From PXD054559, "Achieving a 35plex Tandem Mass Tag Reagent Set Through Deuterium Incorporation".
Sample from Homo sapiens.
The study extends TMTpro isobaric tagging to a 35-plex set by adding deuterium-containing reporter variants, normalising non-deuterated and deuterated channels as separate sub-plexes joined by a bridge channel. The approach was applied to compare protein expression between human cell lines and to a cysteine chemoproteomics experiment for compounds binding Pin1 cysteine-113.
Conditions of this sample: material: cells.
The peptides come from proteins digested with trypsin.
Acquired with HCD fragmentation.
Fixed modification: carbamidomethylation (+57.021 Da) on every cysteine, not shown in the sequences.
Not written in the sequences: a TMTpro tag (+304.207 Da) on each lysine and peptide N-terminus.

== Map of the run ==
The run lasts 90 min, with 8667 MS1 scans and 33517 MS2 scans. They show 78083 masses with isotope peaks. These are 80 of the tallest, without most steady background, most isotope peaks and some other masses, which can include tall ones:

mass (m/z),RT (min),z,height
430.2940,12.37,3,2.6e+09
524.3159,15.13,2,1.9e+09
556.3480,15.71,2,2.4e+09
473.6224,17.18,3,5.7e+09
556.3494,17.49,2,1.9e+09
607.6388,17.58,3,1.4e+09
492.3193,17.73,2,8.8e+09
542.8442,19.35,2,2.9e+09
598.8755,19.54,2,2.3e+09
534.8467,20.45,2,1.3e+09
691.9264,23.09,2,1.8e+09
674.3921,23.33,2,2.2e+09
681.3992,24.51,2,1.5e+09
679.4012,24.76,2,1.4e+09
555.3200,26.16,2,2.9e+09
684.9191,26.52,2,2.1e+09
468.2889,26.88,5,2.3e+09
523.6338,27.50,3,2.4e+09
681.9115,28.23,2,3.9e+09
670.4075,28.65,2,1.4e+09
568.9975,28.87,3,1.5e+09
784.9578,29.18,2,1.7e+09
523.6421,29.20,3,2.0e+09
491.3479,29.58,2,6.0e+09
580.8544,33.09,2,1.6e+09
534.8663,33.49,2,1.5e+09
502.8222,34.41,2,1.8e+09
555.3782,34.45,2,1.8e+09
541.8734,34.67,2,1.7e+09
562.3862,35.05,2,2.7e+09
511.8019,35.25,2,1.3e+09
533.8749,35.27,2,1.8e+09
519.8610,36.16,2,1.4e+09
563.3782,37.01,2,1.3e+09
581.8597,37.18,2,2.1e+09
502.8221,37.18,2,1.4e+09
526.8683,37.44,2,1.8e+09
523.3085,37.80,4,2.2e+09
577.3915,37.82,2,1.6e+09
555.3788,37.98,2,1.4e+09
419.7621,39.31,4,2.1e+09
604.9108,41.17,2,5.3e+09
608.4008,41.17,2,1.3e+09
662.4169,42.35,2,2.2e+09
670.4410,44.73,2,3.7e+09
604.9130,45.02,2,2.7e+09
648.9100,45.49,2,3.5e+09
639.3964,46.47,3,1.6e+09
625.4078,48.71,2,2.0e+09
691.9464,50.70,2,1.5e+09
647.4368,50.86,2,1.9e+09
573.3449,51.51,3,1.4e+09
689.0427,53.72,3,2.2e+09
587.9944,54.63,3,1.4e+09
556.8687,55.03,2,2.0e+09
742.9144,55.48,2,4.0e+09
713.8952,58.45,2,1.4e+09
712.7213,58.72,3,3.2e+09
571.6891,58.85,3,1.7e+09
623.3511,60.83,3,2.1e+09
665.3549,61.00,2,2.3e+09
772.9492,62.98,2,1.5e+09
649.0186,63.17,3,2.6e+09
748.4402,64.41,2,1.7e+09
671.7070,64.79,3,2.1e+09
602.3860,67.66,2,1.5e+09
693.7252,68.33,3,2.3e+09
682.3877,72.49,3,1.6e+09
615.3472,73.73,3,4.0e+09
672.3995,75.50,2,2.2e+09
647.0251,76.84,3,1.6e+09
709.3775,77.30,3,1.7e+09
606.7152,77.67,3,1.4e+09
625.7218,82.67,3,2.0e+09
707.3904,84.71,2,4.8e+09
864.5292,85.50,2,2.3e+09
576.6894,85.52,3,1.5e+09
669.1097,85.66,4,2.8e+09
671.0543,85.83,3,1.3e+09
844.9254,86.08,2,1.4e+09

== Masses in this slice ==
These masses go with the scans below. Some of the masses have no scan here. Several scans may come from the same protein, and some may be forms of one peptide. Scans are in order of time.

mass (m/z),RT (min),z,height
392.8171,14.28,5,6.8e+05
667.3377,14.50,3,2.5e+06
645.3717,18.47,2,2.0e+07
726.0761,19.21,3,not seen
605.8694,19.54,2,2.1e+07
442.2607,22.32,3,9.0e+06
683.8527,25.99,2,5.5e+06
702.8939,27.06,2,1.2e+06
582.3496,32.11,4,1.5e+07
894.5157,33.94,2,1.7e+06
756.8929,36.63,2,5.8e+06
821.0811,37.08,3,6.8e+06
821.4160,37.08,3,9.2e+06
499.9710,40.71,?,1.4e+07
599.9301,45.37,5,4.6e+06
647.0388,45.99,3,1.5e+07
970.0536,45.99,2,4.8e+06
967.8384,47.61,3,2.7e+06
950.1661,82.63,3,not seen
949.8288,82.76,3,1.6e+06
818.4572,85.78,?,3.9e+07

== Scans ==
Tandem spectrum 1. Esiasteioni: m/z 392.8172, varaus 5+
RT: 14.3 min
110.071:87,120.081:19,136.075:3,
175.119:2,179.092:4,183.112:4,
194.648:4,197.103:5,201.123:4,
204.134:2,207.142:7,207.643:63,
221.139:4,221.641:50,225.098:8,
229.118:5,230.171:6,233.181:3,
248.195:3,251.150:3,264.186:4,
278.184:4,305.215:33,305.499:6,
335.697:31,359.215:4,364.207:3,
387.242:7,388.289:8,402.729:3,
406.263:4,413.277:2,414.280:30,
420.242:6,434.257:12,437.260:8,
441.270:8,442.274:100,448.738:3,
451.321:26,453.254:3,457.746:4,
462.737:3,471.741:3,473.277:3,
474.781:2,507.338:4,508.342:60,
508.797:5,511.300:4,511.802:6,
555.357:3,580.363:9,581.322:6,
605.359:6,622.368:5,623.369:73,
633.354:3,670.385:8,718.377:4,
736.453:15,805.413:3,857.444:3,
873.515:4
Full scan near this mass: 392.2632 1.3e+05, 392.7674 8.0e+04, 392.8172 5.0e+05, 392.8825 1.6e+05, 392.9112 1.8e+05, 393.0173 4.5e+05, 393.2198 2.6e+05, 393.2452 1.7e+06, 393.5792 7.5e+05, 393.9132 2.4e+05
Assigned peaks: 110.071 is imm. H | 120.081 is imm. F | 305.215 is tag ion | 359.215 is y3++ | 402.729 is y4++ | 406.263 is a1 | 434.257 is b1 | 451.321 is y1 | 453.254 is y5++ | 462.737 is b5-H2O++ | 471.741 is b5++ | 580.363 is y2 | 581.322 is b2 | 718.377 is b3 | 805.413 is b4
Interpretation: EFHSHLTSHEK, high

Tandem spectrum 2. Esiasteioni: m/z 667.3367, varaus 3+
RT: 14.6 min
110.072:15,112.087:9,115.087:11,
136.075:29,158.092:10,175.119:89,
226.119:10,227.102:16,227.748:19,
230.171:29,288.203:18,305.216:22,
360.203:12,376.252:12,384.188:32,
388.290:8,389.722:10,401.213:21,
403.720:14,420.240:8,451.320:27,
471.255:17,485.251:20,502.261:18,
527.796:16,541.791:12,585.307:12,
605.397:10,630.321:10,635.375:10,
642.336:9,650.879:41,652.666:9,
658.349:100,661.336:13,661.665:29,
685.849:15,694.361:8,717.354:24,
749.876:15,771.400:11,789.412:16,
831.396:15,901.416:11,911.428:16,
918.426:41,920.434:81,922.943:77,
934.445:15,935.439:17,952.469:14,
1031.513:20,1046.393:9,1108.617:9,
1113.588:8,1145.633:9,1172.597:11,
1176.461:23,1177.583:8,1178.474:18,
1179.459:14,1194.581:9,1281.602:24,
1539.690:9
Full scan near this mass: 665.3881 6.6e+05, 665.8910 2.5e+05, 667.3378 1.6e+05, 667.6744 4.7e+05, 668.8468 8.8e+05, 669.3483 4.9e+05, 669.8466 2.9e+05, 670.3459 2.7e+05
Assigned peaks: 112.087 is imm. R-NH3 | 136.075 is imm. Y | 158.092 is y1-NH3 | 175.119 is y1 | 227.102 is internal-PE | 305.216 is tag ion | 360.203 is b3++ | 384.188 is y3-NH3 | 401.213 is y3 | 403.720 is b4++ | 485.251 is b5++ | 502.261 is y4 | 541.791 is b6++ | 585.307 is b7++ | 630.321 is y5 | 642.336 is b8++ | 661.336 is p-H2O+++ | 661.665 is p-NH3+++ | 685.849 is b9++ | 717.354 is y6 | 749.876 is b10++ | 789.412 is b4-NH3 | 831.396 is y7 | 918.426 is y8 | 952.469 is b5-NH3 | 1031.513 is y9 | 1194.581 is y10 | 1281.602 is y11 | 1539.690 is y13
Interpretation: REESYLSNSQTPER, high

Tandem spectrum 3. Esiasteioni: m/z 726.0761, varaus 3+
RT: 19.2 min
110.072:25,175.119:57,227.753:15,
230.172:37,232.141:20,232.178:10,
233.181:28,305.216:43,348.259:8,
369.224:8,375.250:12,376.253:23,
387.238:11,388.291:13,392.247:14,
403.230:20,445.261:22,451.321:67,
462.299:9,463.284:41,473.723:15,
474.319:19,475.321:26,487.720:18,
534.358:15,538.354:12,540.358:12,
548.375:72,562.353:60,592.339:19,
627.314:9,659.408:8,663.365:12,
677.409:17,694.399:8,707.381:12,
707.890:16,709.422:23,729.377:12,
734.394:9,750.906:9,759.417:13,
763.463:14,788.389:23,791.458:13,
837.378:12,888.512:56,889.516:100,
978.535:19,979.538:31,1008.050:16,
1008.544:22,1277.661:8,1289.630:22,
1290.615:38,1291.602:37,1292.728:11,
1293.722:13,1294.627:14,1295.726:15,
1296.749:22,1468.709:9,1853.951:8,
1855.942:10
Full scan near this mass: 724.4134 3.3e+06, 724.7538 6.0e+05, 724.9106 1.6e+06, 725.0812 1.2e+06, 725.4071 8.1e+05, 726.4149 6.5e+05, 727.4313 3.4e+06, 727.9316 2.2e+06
Assigned peaks: 305.216 is tag ion | 451.321 is y1 | 462.299 is b3++ | 548.375 is y2 | 592.339 is b5++ | 627.314 is y8++ | 659.408 is y3-NH3 | 707.381 is b7++ | 750.906 is b8++ | 763.463 is y4
Interpretation: KGEMETESQPK, high

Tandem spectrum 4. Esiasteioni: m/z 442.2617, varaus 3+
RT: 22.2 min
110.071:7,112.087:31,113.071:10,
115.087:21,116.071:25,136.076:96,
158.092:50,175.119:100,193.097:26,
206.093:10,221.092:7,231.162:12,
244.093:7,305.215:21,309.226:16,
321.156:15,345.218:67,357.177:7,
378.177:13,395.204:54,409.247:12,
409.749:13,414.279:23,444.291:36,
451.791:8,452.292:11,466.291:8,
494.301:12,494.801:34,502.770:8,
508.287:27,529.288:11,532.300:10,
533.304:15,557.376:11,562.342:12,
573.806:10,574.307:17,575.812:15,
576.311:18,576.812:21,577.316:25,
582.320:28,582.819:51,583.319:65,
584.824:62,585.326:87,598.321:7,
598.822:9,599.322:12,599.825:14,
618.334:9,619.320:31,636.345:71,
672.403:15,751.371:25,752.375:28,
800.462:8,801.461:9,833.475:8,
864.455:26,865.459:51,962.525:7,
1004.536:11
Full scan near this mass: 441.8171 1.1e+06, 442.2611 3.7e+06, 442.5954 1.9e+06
Assigned peaks: 112.087 is imm. R-NH3 | 136.076 is imm. Y | 158.092 is y1-NH3 | 175.119 is y1 | 193.097 is internal-GY-CO | 221.092 is internal-GY | 231.162 is b1++ | 244.093 is internal-DQ | 305.215 is tag ion | 321.156 is y2-NH3 | 345.218 is b3++ | 357.177 is internal-LDQ | 378.177 is y3-NH3 | 395.204 is y3 | 409.247 is b4++ | 494.301 is b6++ | 508.287 is y4 | 557.376 is b2-NH3 | 619.320 is y5-NH3 | 636.345 is y5 | 672.403 is b3-NH3 | 751.371 is y6 | 800.462 is b4-NH3 | 864.455 is y7
Interpretation: RLDQLGYR, high

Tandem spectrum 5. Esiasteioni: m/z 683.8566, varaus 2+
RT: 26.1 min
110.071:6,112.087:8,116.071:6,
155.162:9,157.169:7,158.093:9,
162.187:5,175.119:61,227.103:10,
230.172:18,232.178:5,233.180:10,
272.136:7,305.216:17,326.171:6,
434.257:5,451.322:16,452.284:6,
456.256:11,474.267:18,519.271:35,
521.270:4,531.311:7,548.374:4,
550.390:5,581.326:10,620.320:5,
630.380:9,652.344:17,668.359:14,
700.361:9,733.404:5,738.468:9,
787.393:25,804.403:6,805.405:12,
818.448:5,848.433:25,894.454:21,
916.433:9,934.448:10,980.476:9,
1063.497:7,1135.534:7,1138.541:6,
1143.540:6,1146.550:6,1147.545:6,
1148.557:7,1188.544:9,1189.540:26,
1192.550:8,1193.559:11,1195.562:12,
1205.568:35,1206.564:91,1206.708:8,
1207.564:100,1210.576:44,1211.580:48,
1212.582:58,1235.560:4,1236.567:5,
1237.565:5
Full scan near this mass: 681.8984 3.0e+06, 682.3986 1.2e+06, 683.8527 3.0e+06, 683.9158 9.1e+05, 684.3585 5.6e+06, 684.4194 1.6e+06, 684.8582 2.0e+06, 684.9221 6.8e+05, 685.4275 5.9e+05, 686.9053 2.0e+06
Assigned peaks: 112.087 is imm. R-NH3 | 158.093 is y1-NH3 | 175.119 is y1 | 272.136 is y2-NH3 | 305.216 is tag ion | 434.257 is b1 | 519.271 is y4 | 620.320 is b3 | 733.404 is b4 | 804.403 is y7 | 848.433 is b5
Interpretation: EEGLDMVNR, fairly high

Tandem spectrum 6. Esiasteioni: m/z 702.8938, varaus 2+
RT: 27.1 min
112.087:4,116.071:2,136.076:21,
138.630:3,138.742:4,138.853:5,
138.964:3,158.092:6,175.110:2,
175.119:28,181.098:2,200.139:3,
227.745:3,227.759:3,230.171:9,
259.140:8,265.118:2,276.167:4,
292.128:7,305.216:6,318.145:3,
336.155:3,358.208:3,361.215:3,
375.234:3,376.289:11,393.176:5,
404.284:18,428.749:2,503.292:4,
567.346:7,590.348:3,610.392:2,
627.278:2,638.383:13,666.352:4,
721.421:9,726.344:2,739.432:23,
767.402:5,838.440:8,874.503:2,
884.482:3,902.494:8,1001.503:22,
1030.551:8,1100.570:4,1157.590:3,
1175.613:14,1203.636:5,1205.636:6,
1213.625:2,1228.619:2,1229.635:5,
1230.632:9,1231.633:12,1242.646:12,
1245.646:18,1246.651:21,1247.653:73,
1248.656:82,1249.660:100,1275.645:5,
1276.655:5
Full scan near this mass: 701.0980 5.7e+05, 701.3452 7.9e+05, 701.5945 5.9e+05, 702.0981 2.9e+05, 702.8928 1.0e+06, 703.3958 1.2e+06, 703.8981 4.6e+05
Assigned peaks: 112.087 is imm. R-NH3 | 136.076 is imm. Y | 158.092 is y1-NH3 | 175.119 is y1 | 259.140 is y2-NH3 | 276.167 is y2 | 305.216 is tag ion | 318.145 is internal-YAT-H2O | 336.155 is internal-YAT | 358.208 is y3-NH3 | 375.234 is y3 | 376.289 is a1 | 393.176 is internal-TYQ | 404.284 is b1 | 503.292 is y4 | 567.346 is b2 | 610.392 is a3 | 638.383 is b3 | 666.352 is y5 | 721.421 is b4-H2O | 739.432 is b4 | 767.402 is y6 | 838.440 is y7 | 874.503 is a5 | 884.482 is b5-H2O | 902.494 is b5 | 1001.503 is y8 | 1030.551 is b6
Interpretation: VYATYQVTR, high

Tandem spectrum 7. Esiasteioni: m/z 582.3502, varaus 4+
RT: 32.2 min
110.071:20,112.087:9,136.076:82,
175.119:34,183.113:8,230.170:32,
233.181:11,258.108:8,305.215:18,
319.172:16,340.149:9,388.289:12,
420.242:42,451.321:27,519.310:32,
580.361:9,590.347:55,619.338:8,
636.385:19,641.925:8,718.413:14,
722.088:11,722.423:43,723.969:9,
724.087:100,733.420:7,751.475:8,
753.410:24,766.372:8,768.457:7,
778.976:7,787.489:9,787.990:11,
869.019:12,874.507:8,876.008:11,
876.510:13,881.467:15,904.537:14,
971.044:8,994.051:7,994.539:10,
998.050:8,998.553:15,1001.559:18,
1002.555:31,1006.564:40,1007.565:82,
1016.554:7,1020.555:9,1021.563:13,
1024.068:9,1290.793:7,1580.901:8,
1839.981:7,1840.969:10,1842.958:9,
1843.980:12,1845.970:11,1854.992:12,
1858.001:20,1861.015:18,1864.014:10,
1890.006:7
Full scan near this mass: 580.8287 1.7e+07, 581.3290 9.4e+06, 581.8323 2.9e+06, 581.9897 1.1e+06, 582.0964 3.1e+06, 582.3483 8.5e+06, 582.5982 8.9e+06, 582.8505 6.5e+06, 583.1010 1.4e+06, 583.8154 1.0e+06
Assigned peaks: 112.087 is imm. R-NH3 | 136.076 is imm. Y | 175.119 is y1 | 305.215 is tag ion | 319.172 is y3 | 420.242 is b1 | 519.310 is b2 | 590.347 is b3 | 636.385 is y11+++ | 641.925 is y6++ | 751.475 is y4 | 753.410 is b4 | 778.976 is y8-NH3++ | 787.489 is y8++ | 787.990 is y8++ isotope | 869.019 is y9++ | 881.467 is b5 | 904.537 is y10++
Interpretation: DVAYQYVKKGSR, high

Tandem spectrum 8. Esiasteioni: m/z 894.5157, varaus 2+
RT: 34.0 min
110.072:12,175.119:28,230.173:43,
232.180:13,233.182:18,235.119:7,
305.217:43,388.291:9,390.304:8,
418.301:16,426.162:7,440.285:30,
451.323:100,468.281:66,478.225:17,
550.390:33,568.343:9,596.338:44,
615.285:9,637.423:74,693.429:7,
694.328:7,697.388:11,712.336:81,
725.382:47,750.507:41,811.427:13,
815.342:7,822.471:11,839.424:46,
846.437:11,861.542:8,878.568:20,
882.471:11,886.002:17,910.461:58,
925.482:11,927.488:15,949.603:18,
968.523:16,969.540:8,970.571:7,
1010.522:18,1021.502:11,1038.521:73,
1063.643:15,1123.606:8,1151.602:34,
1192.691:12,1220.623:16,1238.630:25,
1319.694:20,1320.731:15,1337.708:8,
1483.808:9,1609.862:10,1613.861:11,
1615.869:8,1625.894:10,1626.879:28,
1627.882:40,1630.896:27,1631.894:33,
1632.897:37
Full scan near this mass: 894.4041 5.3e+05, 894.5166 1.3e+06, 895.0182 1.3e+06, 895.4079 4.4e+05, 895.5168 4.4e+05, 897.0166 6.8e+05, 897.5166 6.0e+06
Assigned peaks: 305.217 is tag ion | 440.285 is a1 | 451.323 is y1 | 468.281 is b1 | 550.390 is y2 | 568.343 is a2 | 596.338 is b2 | 637.423 is y3 | 697.388 is a3 | 725.382 is b3 | 750.507 is y4 | 811.427 is a4 | 839.424 is b4 | 861.542 is y5-NH3 | 878.568 is y5 | 882.471 is a5 | 886.002 is p-NH3++ | 910.461 is b5 | 949.603 is y6 | 1010.522 is a6 | 1021.502 is b6-NH3 | 1038.521 is b6 | 1063.643 is y7 | 1123.606 is a7 | 1151.602 is b7 | 1192.691 is y8 | 1220.623 is b8-H2O | 1238.630 is b8 | 1319.694 is b9-H2O | 1337.708 is b9
Interpretation: YQENAQLSVK, high

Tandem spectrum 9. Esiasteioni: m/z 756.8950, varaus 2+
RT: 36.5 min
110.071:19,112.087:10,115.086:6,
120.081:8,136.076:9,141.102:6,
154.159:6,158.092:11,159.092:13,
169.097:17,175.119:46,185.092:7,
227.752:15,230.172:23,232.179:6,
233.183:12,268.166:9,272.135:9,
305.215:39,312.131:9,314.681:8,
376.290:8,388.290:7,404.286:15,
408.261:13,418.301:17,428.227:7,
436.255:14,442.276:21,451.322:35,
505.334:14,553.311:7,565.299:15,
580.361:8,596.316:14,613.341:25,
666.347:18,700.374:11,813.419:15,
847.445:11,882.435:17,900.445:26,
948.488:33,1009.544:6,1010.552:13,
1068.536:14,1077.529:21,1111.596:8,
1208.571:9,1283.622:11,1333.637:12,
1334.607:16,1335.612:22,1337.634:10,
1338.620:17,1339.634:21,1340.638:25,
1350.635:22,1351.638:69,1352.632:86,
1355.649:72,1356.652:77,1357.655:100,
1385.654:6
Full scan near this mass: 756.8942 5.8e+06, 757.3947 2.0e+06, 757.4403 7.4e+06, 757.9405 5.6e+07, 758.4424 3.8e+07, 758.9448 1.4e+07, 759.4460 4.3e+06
Assigned peaks: 112.087 is imm. R-NH3 | 120.081 is imm. F | 158.092 is y1-NH3 | 175.119 is y1 | 268.166 is internal-PAV | 272.135 is y2-NH3 | 305.215 is tag ion | 408.261 is a1 | 428.227 is y4-NH3 | 436.255 is b1 | 565.299 is b2 | 596.316 is y6-NH3 | 613.341 is y6 | 666.347 is b3 | 700.374 is y7 | 813.419 is b4 | 847.445 is y8 | 882.435 is b5-H2O | 900.445 is b5 | 948.488 is y9 | 1068.536 is b7 | 1077.529 is y10
Interpretation: METFSPAVGNR, high

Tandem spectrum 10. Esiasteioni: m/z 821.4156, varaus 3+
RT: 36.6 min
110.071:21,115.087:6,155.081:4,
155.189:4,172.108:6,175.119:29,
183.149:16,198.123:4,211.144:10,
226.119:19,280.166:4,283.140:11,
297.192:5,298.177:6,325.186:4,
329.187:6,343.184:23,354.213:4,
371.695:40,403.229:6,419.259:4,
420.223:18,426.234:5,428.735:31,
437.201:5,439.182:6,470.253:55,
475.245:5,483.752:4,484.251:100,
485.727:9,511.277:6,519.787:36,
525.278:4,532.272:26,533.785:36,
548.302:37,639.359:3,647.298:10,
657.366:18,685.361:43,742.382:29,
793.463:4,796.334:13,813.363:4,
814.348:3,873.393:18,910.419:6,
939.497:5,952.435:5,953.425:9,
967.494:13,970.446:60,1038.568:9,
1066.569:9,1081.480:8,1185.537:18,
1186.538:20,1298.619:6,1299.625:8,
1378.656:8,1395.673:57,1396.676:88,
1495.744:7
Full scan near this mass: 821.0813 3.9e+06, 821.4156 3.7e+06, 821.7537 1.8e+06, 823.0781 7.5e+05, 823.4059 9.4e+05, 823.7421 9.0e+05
Assigned peaks: 110.071 is imm. H | 155.081 is internal-GP | 175.119 is y1 | 183.149 is internal-PL-CO | 198.123 is internal-PQ-CO | 211.144 is internal-PL | 226.119 is internal-PQ | 280.166 is internal-PLS-H2O | 283.140 is internal-GPQ | 298.177 is internal-PLS | 325.186 is internal-PQV | 343.184 is b4++ | 371.695 is b5++ | 403.229 is y3 | 419.259 is b2 | 420.223 is b6++ | 426.234 is internal-PLSQ | 437.201 is y7++ | 439.182 is internal-PPED | 475.245 is b7-H2O++ | 484.251 is b7++ | 485.727 is y8++ | 525.278 is b8-NH3++ | 532.272 is y4 | 533.785 is b8++ | 548.302 is b3 | 647.298 is y5 | 657.366 is a4 | 685.361 is b4 | 742.382 is b5 | 873.393 is y7 | 939.497 is a7 | 952.435 is y8-H2O | 953.425 is y8-NH3 | 967.494 is b7 | 970.446 is y8 | 1038.568 is a8 | 1066.569 is b8 | 1081.480 is y9-NH3 | 1185.537 is y10 | 1186.538 is y10 isotope | 1298.619 is y11 | 1299.625 is y11 isotope | 1378.656 is y12-NH3 | 1395.673 is y12 | 1396.676 is y12 isotope
Interpretation: GGEHGPQVPLSQPPEDELDR at M+1, fairly high

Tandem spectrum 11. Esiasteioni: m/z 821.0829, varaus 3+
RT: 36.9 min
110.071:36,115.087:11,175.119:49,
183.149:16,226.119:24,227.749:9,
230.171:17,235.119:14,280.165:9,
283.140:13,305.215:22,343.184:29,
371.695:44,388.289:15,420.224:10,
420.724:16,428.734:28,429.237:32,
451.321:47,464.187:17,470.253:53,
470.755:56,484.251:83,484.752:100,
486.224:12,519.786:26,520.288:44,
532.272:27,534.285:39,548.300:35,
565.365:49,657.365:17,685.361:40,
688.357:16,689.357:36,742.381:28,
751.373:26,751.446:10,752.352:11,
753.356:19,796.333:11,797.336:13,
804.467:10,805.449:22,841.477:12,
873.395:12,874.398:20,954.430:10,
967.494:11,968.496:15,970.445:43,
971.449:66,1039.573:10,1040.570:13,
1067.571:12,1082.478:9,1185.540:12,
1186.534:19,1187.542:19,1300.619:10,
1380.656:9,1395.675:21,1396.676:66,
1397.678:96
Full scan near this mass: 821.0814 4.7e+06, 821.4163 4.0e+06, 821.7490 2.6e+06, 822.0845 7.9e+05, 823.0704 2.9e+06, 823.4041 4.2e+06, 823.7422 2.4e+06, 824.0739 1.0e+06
Assigned peaks: 110.071 is imm. H | 175.119 is y1 | 283.140 is internal-GPQ | 305.215 is tag ion | 343.184 is b4++ | 371.695 is b5++ | 420.224 is b6++ | 484.251 is b7++ | 484.752 is b7++ isotope | 532.272 is y4 | 548.300 is b3 | 657.365 is a4 | 685.361 is b4 | 742.381 is b5 | 873.395 is y7 | 967.494 is b7 | 970.445 is y8 | 1185.540 is y10 | 1395.675 is y12
Interpretation: GGEHGPQVPLSQPPEDELDR, high

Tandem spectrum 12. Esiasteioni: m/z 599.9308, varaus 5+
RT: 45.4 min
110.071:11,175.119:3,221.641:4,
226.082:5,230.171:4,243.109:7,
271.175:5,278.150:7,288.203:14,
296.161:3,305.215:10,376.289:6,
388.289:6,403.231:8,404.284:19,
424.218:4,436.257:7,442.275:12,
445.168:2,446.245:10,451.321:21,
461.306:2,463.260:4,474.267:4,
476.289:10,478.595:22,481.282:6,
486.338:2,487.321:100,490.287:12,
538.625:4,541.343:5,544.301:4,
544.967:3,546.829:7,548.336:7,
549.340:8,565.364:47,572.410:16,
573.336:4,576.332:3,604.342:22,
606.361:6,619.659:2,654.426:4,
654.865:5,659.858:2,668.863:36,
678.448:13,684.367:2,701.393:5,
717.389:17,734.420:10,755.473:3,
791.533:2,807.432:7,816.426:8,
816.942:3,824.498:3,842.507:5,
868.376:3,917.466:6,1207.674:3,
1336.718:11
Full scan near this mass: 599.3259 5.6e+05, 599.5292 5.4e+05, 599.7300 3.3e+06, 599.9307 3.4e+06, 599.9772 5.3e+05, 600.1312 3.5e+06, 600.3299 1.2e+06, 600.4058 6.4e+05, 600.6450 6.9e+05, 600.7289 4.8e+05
Assigned peaks: 110.071 is imm. H | 221.641 is b1++ | 243.109 is internal-QN | 271.175 is b2++ | 278.150 is internal-PPT-H2O | 296.161 is internal-PPT | 305.215 is tag ion | 403.231 is b8+++ | 424.218 is internal-PPTQ | 442.275 is b1 | 445.168 is internal-NQSD | 446.245 is b9+++ | 451.321 is y1 | 478.595 is b10+++ | 481.282 is b6-H2O++ | 490.287 is b6++ | 541.343 is b2 | 546.829 is b7++ | 548.336 is y2-NH3 | 549.340 is y2-NH3 isotope | 565.364 is y2 | 604.342 is b8++ | 654.426 is b3 | 659.858 is b9-H2O++ | 668.863 is b9++ | 678.448 is y3 | 717.389 is b10++ | 755.473 is b4 | 791.533 is y4 | 807.432 is b12-H2O++ | 824.498 is b5-H2O | 842.507 is b5 | 1207.674 is b8 | 1336.718 is b9
Interpretation: HVLTSHIDEPPTQNQSDLLNK at M+1, high

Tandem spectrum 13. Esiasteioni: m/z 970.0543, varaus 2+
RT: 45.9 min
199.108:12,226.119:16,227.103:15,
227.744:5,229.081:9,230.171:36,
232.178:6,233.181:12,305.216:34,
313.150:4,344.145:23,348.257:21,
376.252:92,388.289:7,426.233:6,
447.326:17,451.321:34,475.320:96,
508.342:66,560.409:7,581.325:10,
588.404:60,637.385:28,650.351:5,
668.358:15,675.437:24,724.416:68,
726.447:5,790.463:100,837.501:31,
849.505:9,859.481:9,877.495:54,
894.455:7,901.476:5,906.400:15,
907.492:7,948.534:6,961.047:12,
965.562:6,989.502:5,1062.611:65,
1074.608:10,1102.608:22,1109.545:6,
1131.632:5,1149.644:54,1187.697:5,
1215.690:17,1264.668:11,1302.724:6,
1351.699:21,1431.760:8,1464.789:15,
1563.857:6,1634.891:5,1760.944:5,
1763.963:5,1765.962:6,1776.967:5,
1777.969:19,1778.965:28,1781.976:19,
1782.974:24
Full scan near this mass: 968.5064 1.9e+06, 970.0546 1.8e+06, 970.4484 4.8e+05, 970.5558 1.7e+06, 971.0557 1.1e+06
Assigned peaks: 226.119 is internal-PQ | 305.216 is tag ion | 313.150 is internal-SPQ | 348.257 is a1 | 376.252 is b1 | 426.233 is internal-SPQL | 447.326 is a2 | 451.321 is y1 | 475.320 is b2 | 508.342 is y2 | 560.409 is a3 | 588.404 is b3 | 637.385 is y3 | 675.437 is b4 | 724.416 is y4 | 790.463 is b5 | 837.501 is y5 | 849.505 is a6 | 859.481 is b6-H2O | 877.495 is b6 | 948.534 is y6-NH3 | 961.047 is p-H2O++ | 965.562 is y6 | 1062.611 is y7 | 1074.608 is a8 | 1102.608 is b8 | 1131.632 is y8-H2O | 1149.644 is y8 | 1187.697 is a9 | 1215.690 is b9 | 1264.668 is y9 | 1302.724 is b10 | 1351.699 is y10 | 1431.760 is b11 | 1464.789 is y11 | 1563.857 is y12
Interpretation: AVLSDSPQLSEGK, high

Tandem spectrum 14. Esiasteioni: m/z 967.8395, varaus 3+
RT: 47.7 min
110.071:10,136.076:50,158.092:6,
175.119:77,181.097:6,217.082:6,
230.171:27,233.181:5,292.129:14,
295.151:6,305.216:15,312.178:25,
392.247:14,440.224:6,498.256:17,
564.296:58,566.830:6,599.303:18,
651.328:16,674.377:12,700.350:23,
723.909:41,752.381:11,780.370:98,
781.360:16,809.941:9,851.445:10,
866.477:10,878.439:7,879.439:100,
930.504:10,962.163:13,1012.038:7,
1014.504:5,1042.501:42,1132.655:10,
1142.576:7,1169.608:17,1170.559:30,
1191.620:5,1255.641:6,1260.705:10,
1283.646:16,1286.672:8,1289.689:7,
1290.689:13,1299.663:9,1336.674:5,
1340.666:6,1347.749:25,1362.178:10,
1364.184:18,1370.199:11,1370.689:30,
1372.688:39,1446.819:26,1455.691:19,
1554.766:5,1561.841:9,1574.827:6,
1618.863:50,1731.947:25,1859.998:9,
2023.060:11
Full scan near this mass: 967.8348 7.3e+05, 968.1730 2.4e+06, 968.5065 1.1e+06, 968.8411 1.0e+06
Assigned peaks: 110.071 is imm. H | 136.076 is imm. Y | 158.092 is y1-NH3 | 175.119 is y1 | 217.082 is internal-SE | 292.129 is internal-YQ | 295.151 is y2-NH3 | 305.216 is tag ion | 312.178 is y2 | 392.247 is b1 | 498.256 is y3 | 564.296 is b3 | 566.830 is y6++ | 599.303 is y4 | 651.328 is b4 | 674.377 is y8++ | 700.350 is y5 | 723.909 is y9++ | 780.370 is b5 | 809.941 is y11++ | 851.445 is a6 | 866.477 is y12++ | 879.439 is b6 | 930.504 is y13++ | 962.163 is p-NH3+++ | 1012.038 is y14++ | 1014.504 is a7 | 1042.501 is b7 | 1132.655 is y6 | 1169.608 is y17++ | 1170.559 is b8 | 1255.641 is y19++ | 1260.705 is y7 | 1283.646 is b9 | 1286.672 is b18-H2O++ | 1340.666 is b10 | 1347.749 is y8 | 1446.819 is y9 | 1455.691 is b11 | 1554.766 is b12 | 1561.841 is y10 | 1618.863 is y11 | 1731.947 is y12 | 1859.998 is y13 | 2023.060 is y14
Interpretation: SGDSEVYQLGDVSQKTTWHR, high

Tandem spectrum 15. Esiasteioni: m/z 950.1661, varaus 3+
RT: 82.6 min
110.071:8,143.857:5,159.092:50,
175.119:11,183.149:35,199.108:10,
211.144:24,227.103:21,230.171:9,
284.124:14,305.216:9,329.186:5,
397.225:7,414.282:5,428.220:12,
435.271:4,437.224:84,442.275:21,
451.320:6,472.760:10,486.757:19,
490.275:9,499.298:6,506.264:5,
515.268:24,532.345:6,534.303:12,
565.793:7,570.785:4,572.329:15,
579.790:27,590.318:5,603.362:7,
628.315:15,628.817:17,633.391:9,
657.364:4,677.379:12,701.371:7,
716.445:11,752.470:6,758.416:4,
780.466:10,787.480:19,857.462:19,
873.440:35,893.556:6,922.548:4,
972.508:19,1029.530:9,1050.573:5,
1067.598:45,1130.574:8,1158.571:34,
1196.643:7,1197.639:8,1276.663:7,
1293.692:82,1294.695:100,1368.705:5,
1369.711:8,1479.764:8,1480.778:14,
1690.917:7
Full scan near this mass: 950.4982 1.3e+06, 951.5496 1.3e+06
Assigned peaks: 110.071 is imm. H | 159.092 is imm. W | 175.119 is y1 | 183.149 is internal-PL-CO | 199.108 is internal-EP-CO | 211.144 is internal-PL | 227.103 is internal-EP | 284.124 is internal-GEP | 305.216 is tag ion | 329.186 is b4++ | 397.225 is internal-PLW | 414.282 is a1 | 428.220 is b6-H2O++ | 435.271 is y3 | 437.224 is b6++ | 442.275 is b1 | 486.757 is b7++ | 499.298 is b2 | 506.264 is b8-H2O++ | 515.268 is b8++ | 534.303 is y9++ | 570.785 is b9-H2O++ | 572.329 is y4 | 579.790 is b9++ | 628.315 is b10++ | 628.817 is b10++ isotope | 657.364 is b4 | 701.371 is y5 | 758.416 is b5 | 857.462 is y7 | 873.440 is b6 | 972.508 is b7 | 1029.530 is b8 | 1050.573 is y9-NH3 | 1067.598 is y9 | 1130.574 is a9 | 1158.571 is b9 | 1196.643 is y10 | 1197.639 is y10 isotope | 1276.663 is y11-NH3 | 1293.692 is y11 | 1294.695 is y11 isotope | 1368.705 is b11 | 1369.711 is b11 isotope | 1479.764 is y12 | 1480.778 is y12 isotope
Interpretation: HGGTTDVGEPLWPEPLGVEHFLR at M+1, high

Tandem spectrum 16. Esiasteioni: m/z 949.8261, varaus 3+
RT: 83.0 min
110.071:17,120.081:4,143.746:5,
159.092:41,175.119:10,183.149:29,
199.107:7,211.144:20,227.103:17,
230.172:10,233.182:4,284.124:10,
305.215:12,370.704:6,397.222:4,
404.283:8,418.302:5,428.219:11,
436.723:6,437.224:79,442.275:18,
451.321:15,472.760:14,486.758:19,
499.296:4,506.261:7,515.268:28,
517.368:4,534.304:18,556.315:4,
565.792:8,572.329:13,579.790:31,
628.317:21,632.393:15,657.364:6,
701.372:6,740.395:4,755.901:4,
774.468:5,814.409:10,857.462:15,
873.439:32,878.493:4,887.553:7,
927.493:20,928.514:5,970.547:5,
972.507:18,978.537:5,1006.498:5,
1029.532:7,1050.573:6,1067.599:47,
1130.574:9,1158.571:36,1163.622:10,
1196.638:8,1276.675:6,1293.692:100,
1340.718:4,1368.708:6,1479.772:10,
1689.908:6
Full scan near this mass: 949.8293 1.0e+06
Assigned peaks: 110.071 is imm. H | 120.081 is imm. F | 159.092 is imm. W | 175.119 is y1 | 183.149 is internal-PL-CO | 199.107 is internal-EP-CO | 211.144 is internal-PL | 227.103 is internal-EP | 284.124 is internal-GEP | 305.215 is tag ion | 370.704 is b5-H2O++ | 397.222 is internal-PLW | 428.219 is b6-H2O++ | 437.224 is b6++ | 442.275 is b1 | 486.758 is b7++ | 499.296 is b2 | 506.261 is b8-H2O++ | 515.268 is b8++ | 534.304 is y9++ | 556.315 is b3 | 572.329 is y4 | 579.790 is b9++ | 628.317 is b10++ | 657.364 is b4 | 701.372 is y5 | 740.395 is y12++ | 857.462 is y7 | 873.439 is b6 | 970.547 is y8 | 972.507 is b7 | 1029.532 is b8 | 1050.573 is y9-NH3 | 1067.599 is y9 | 1130.574 is a9 | 1158.571 is b9 | 1196.638 is y10 | 1276.675 is y11-NH3 | 1293.692 is y11 | 1340.718 is a11 | 1368.708 is b11 | 1479.772 is y12 | 1689.908 is y14
Interpretation: HGGTTDVGEPLWPEPLGVEHFLR, fairly high

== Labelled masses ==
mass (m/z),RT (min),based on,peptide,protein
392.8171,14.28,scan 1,EFHSHLTSHEK,CEP135
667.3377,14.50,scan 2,REESYLSNSQTPER,HAUS6
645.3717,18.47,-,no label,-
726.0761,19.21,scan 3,KGEMETESQPK,PABIR2
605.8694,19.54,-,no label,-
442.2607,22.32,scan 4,RLDQLGYR,CEP135
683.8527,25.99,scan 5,EEGLDMVNR,PABIR2
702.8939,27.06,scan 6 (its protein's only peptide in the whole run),VYATYQVTR,P2RY1 (rests on one peptide)
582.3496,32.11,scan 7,DVAYQYVKKGSR,SSBP1
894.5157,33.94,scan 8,YQENAQLSVK,HAUS6
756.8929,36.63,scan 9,METFSPAVGNR,HAUS6
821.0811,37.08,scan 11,GGEHGPQVPLSQPPEDELDR,TRIP6
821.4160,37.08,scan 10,GGEHGPQVPLSQPPEDELDR at M+1,TRIP6
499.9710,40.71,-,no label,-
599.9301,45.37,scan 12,HVLTSHIDEPPTQNQSDLLNK at M+1,HAUS6
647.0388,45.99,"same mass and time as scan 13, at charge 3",AVLSDSPQLSEGK,HAUS6
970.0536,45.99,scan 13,AVLSDSPQLSEGK,HAUS6
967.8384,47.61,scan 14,SGDSEVYQLGDVSQKTTWHR,SSBP1
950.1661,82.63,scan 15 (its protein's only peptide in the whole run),HGGTTDVGEPLWPEPLGVEHFLR at M+1,URGCP (rests on one peptide)
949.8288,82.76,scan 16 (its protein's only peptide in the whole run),HGGTTDVGEPLWPEPLGVEHFLR,URGCP (rests on one peptide)
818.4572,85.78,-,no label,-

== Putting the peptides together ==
- Scans 1 and 4: 2 peptides of Centrosomal protein of 135 kDa (CEP135, Q66GS9). These scans cover residues 15-22 and 1044-1054 of its 1140 residues.
- Scans 2, 8, 9, 12 and 13: 5 peptides of HAUS augmin-like complex subunit 6 (HAUS6, Q7Z4H7). These scans cover residues 190-199, 547-559, 669-689, 711-721 and 848-861 of its 955 residues.
- Scans 3 and 5: 2 peptides of PABIR family member 2 (PABIR2, Q7Z309). These scans cover residues 60-68 and 167-177 of its 247 residues.
- Scans 7 and 14: 2 peptides of Single-stranded DNA-binding protein, mitochondrial (SSBP1, Q04837). These scans cover residues 67-86 and 96-107 of its 148 residues.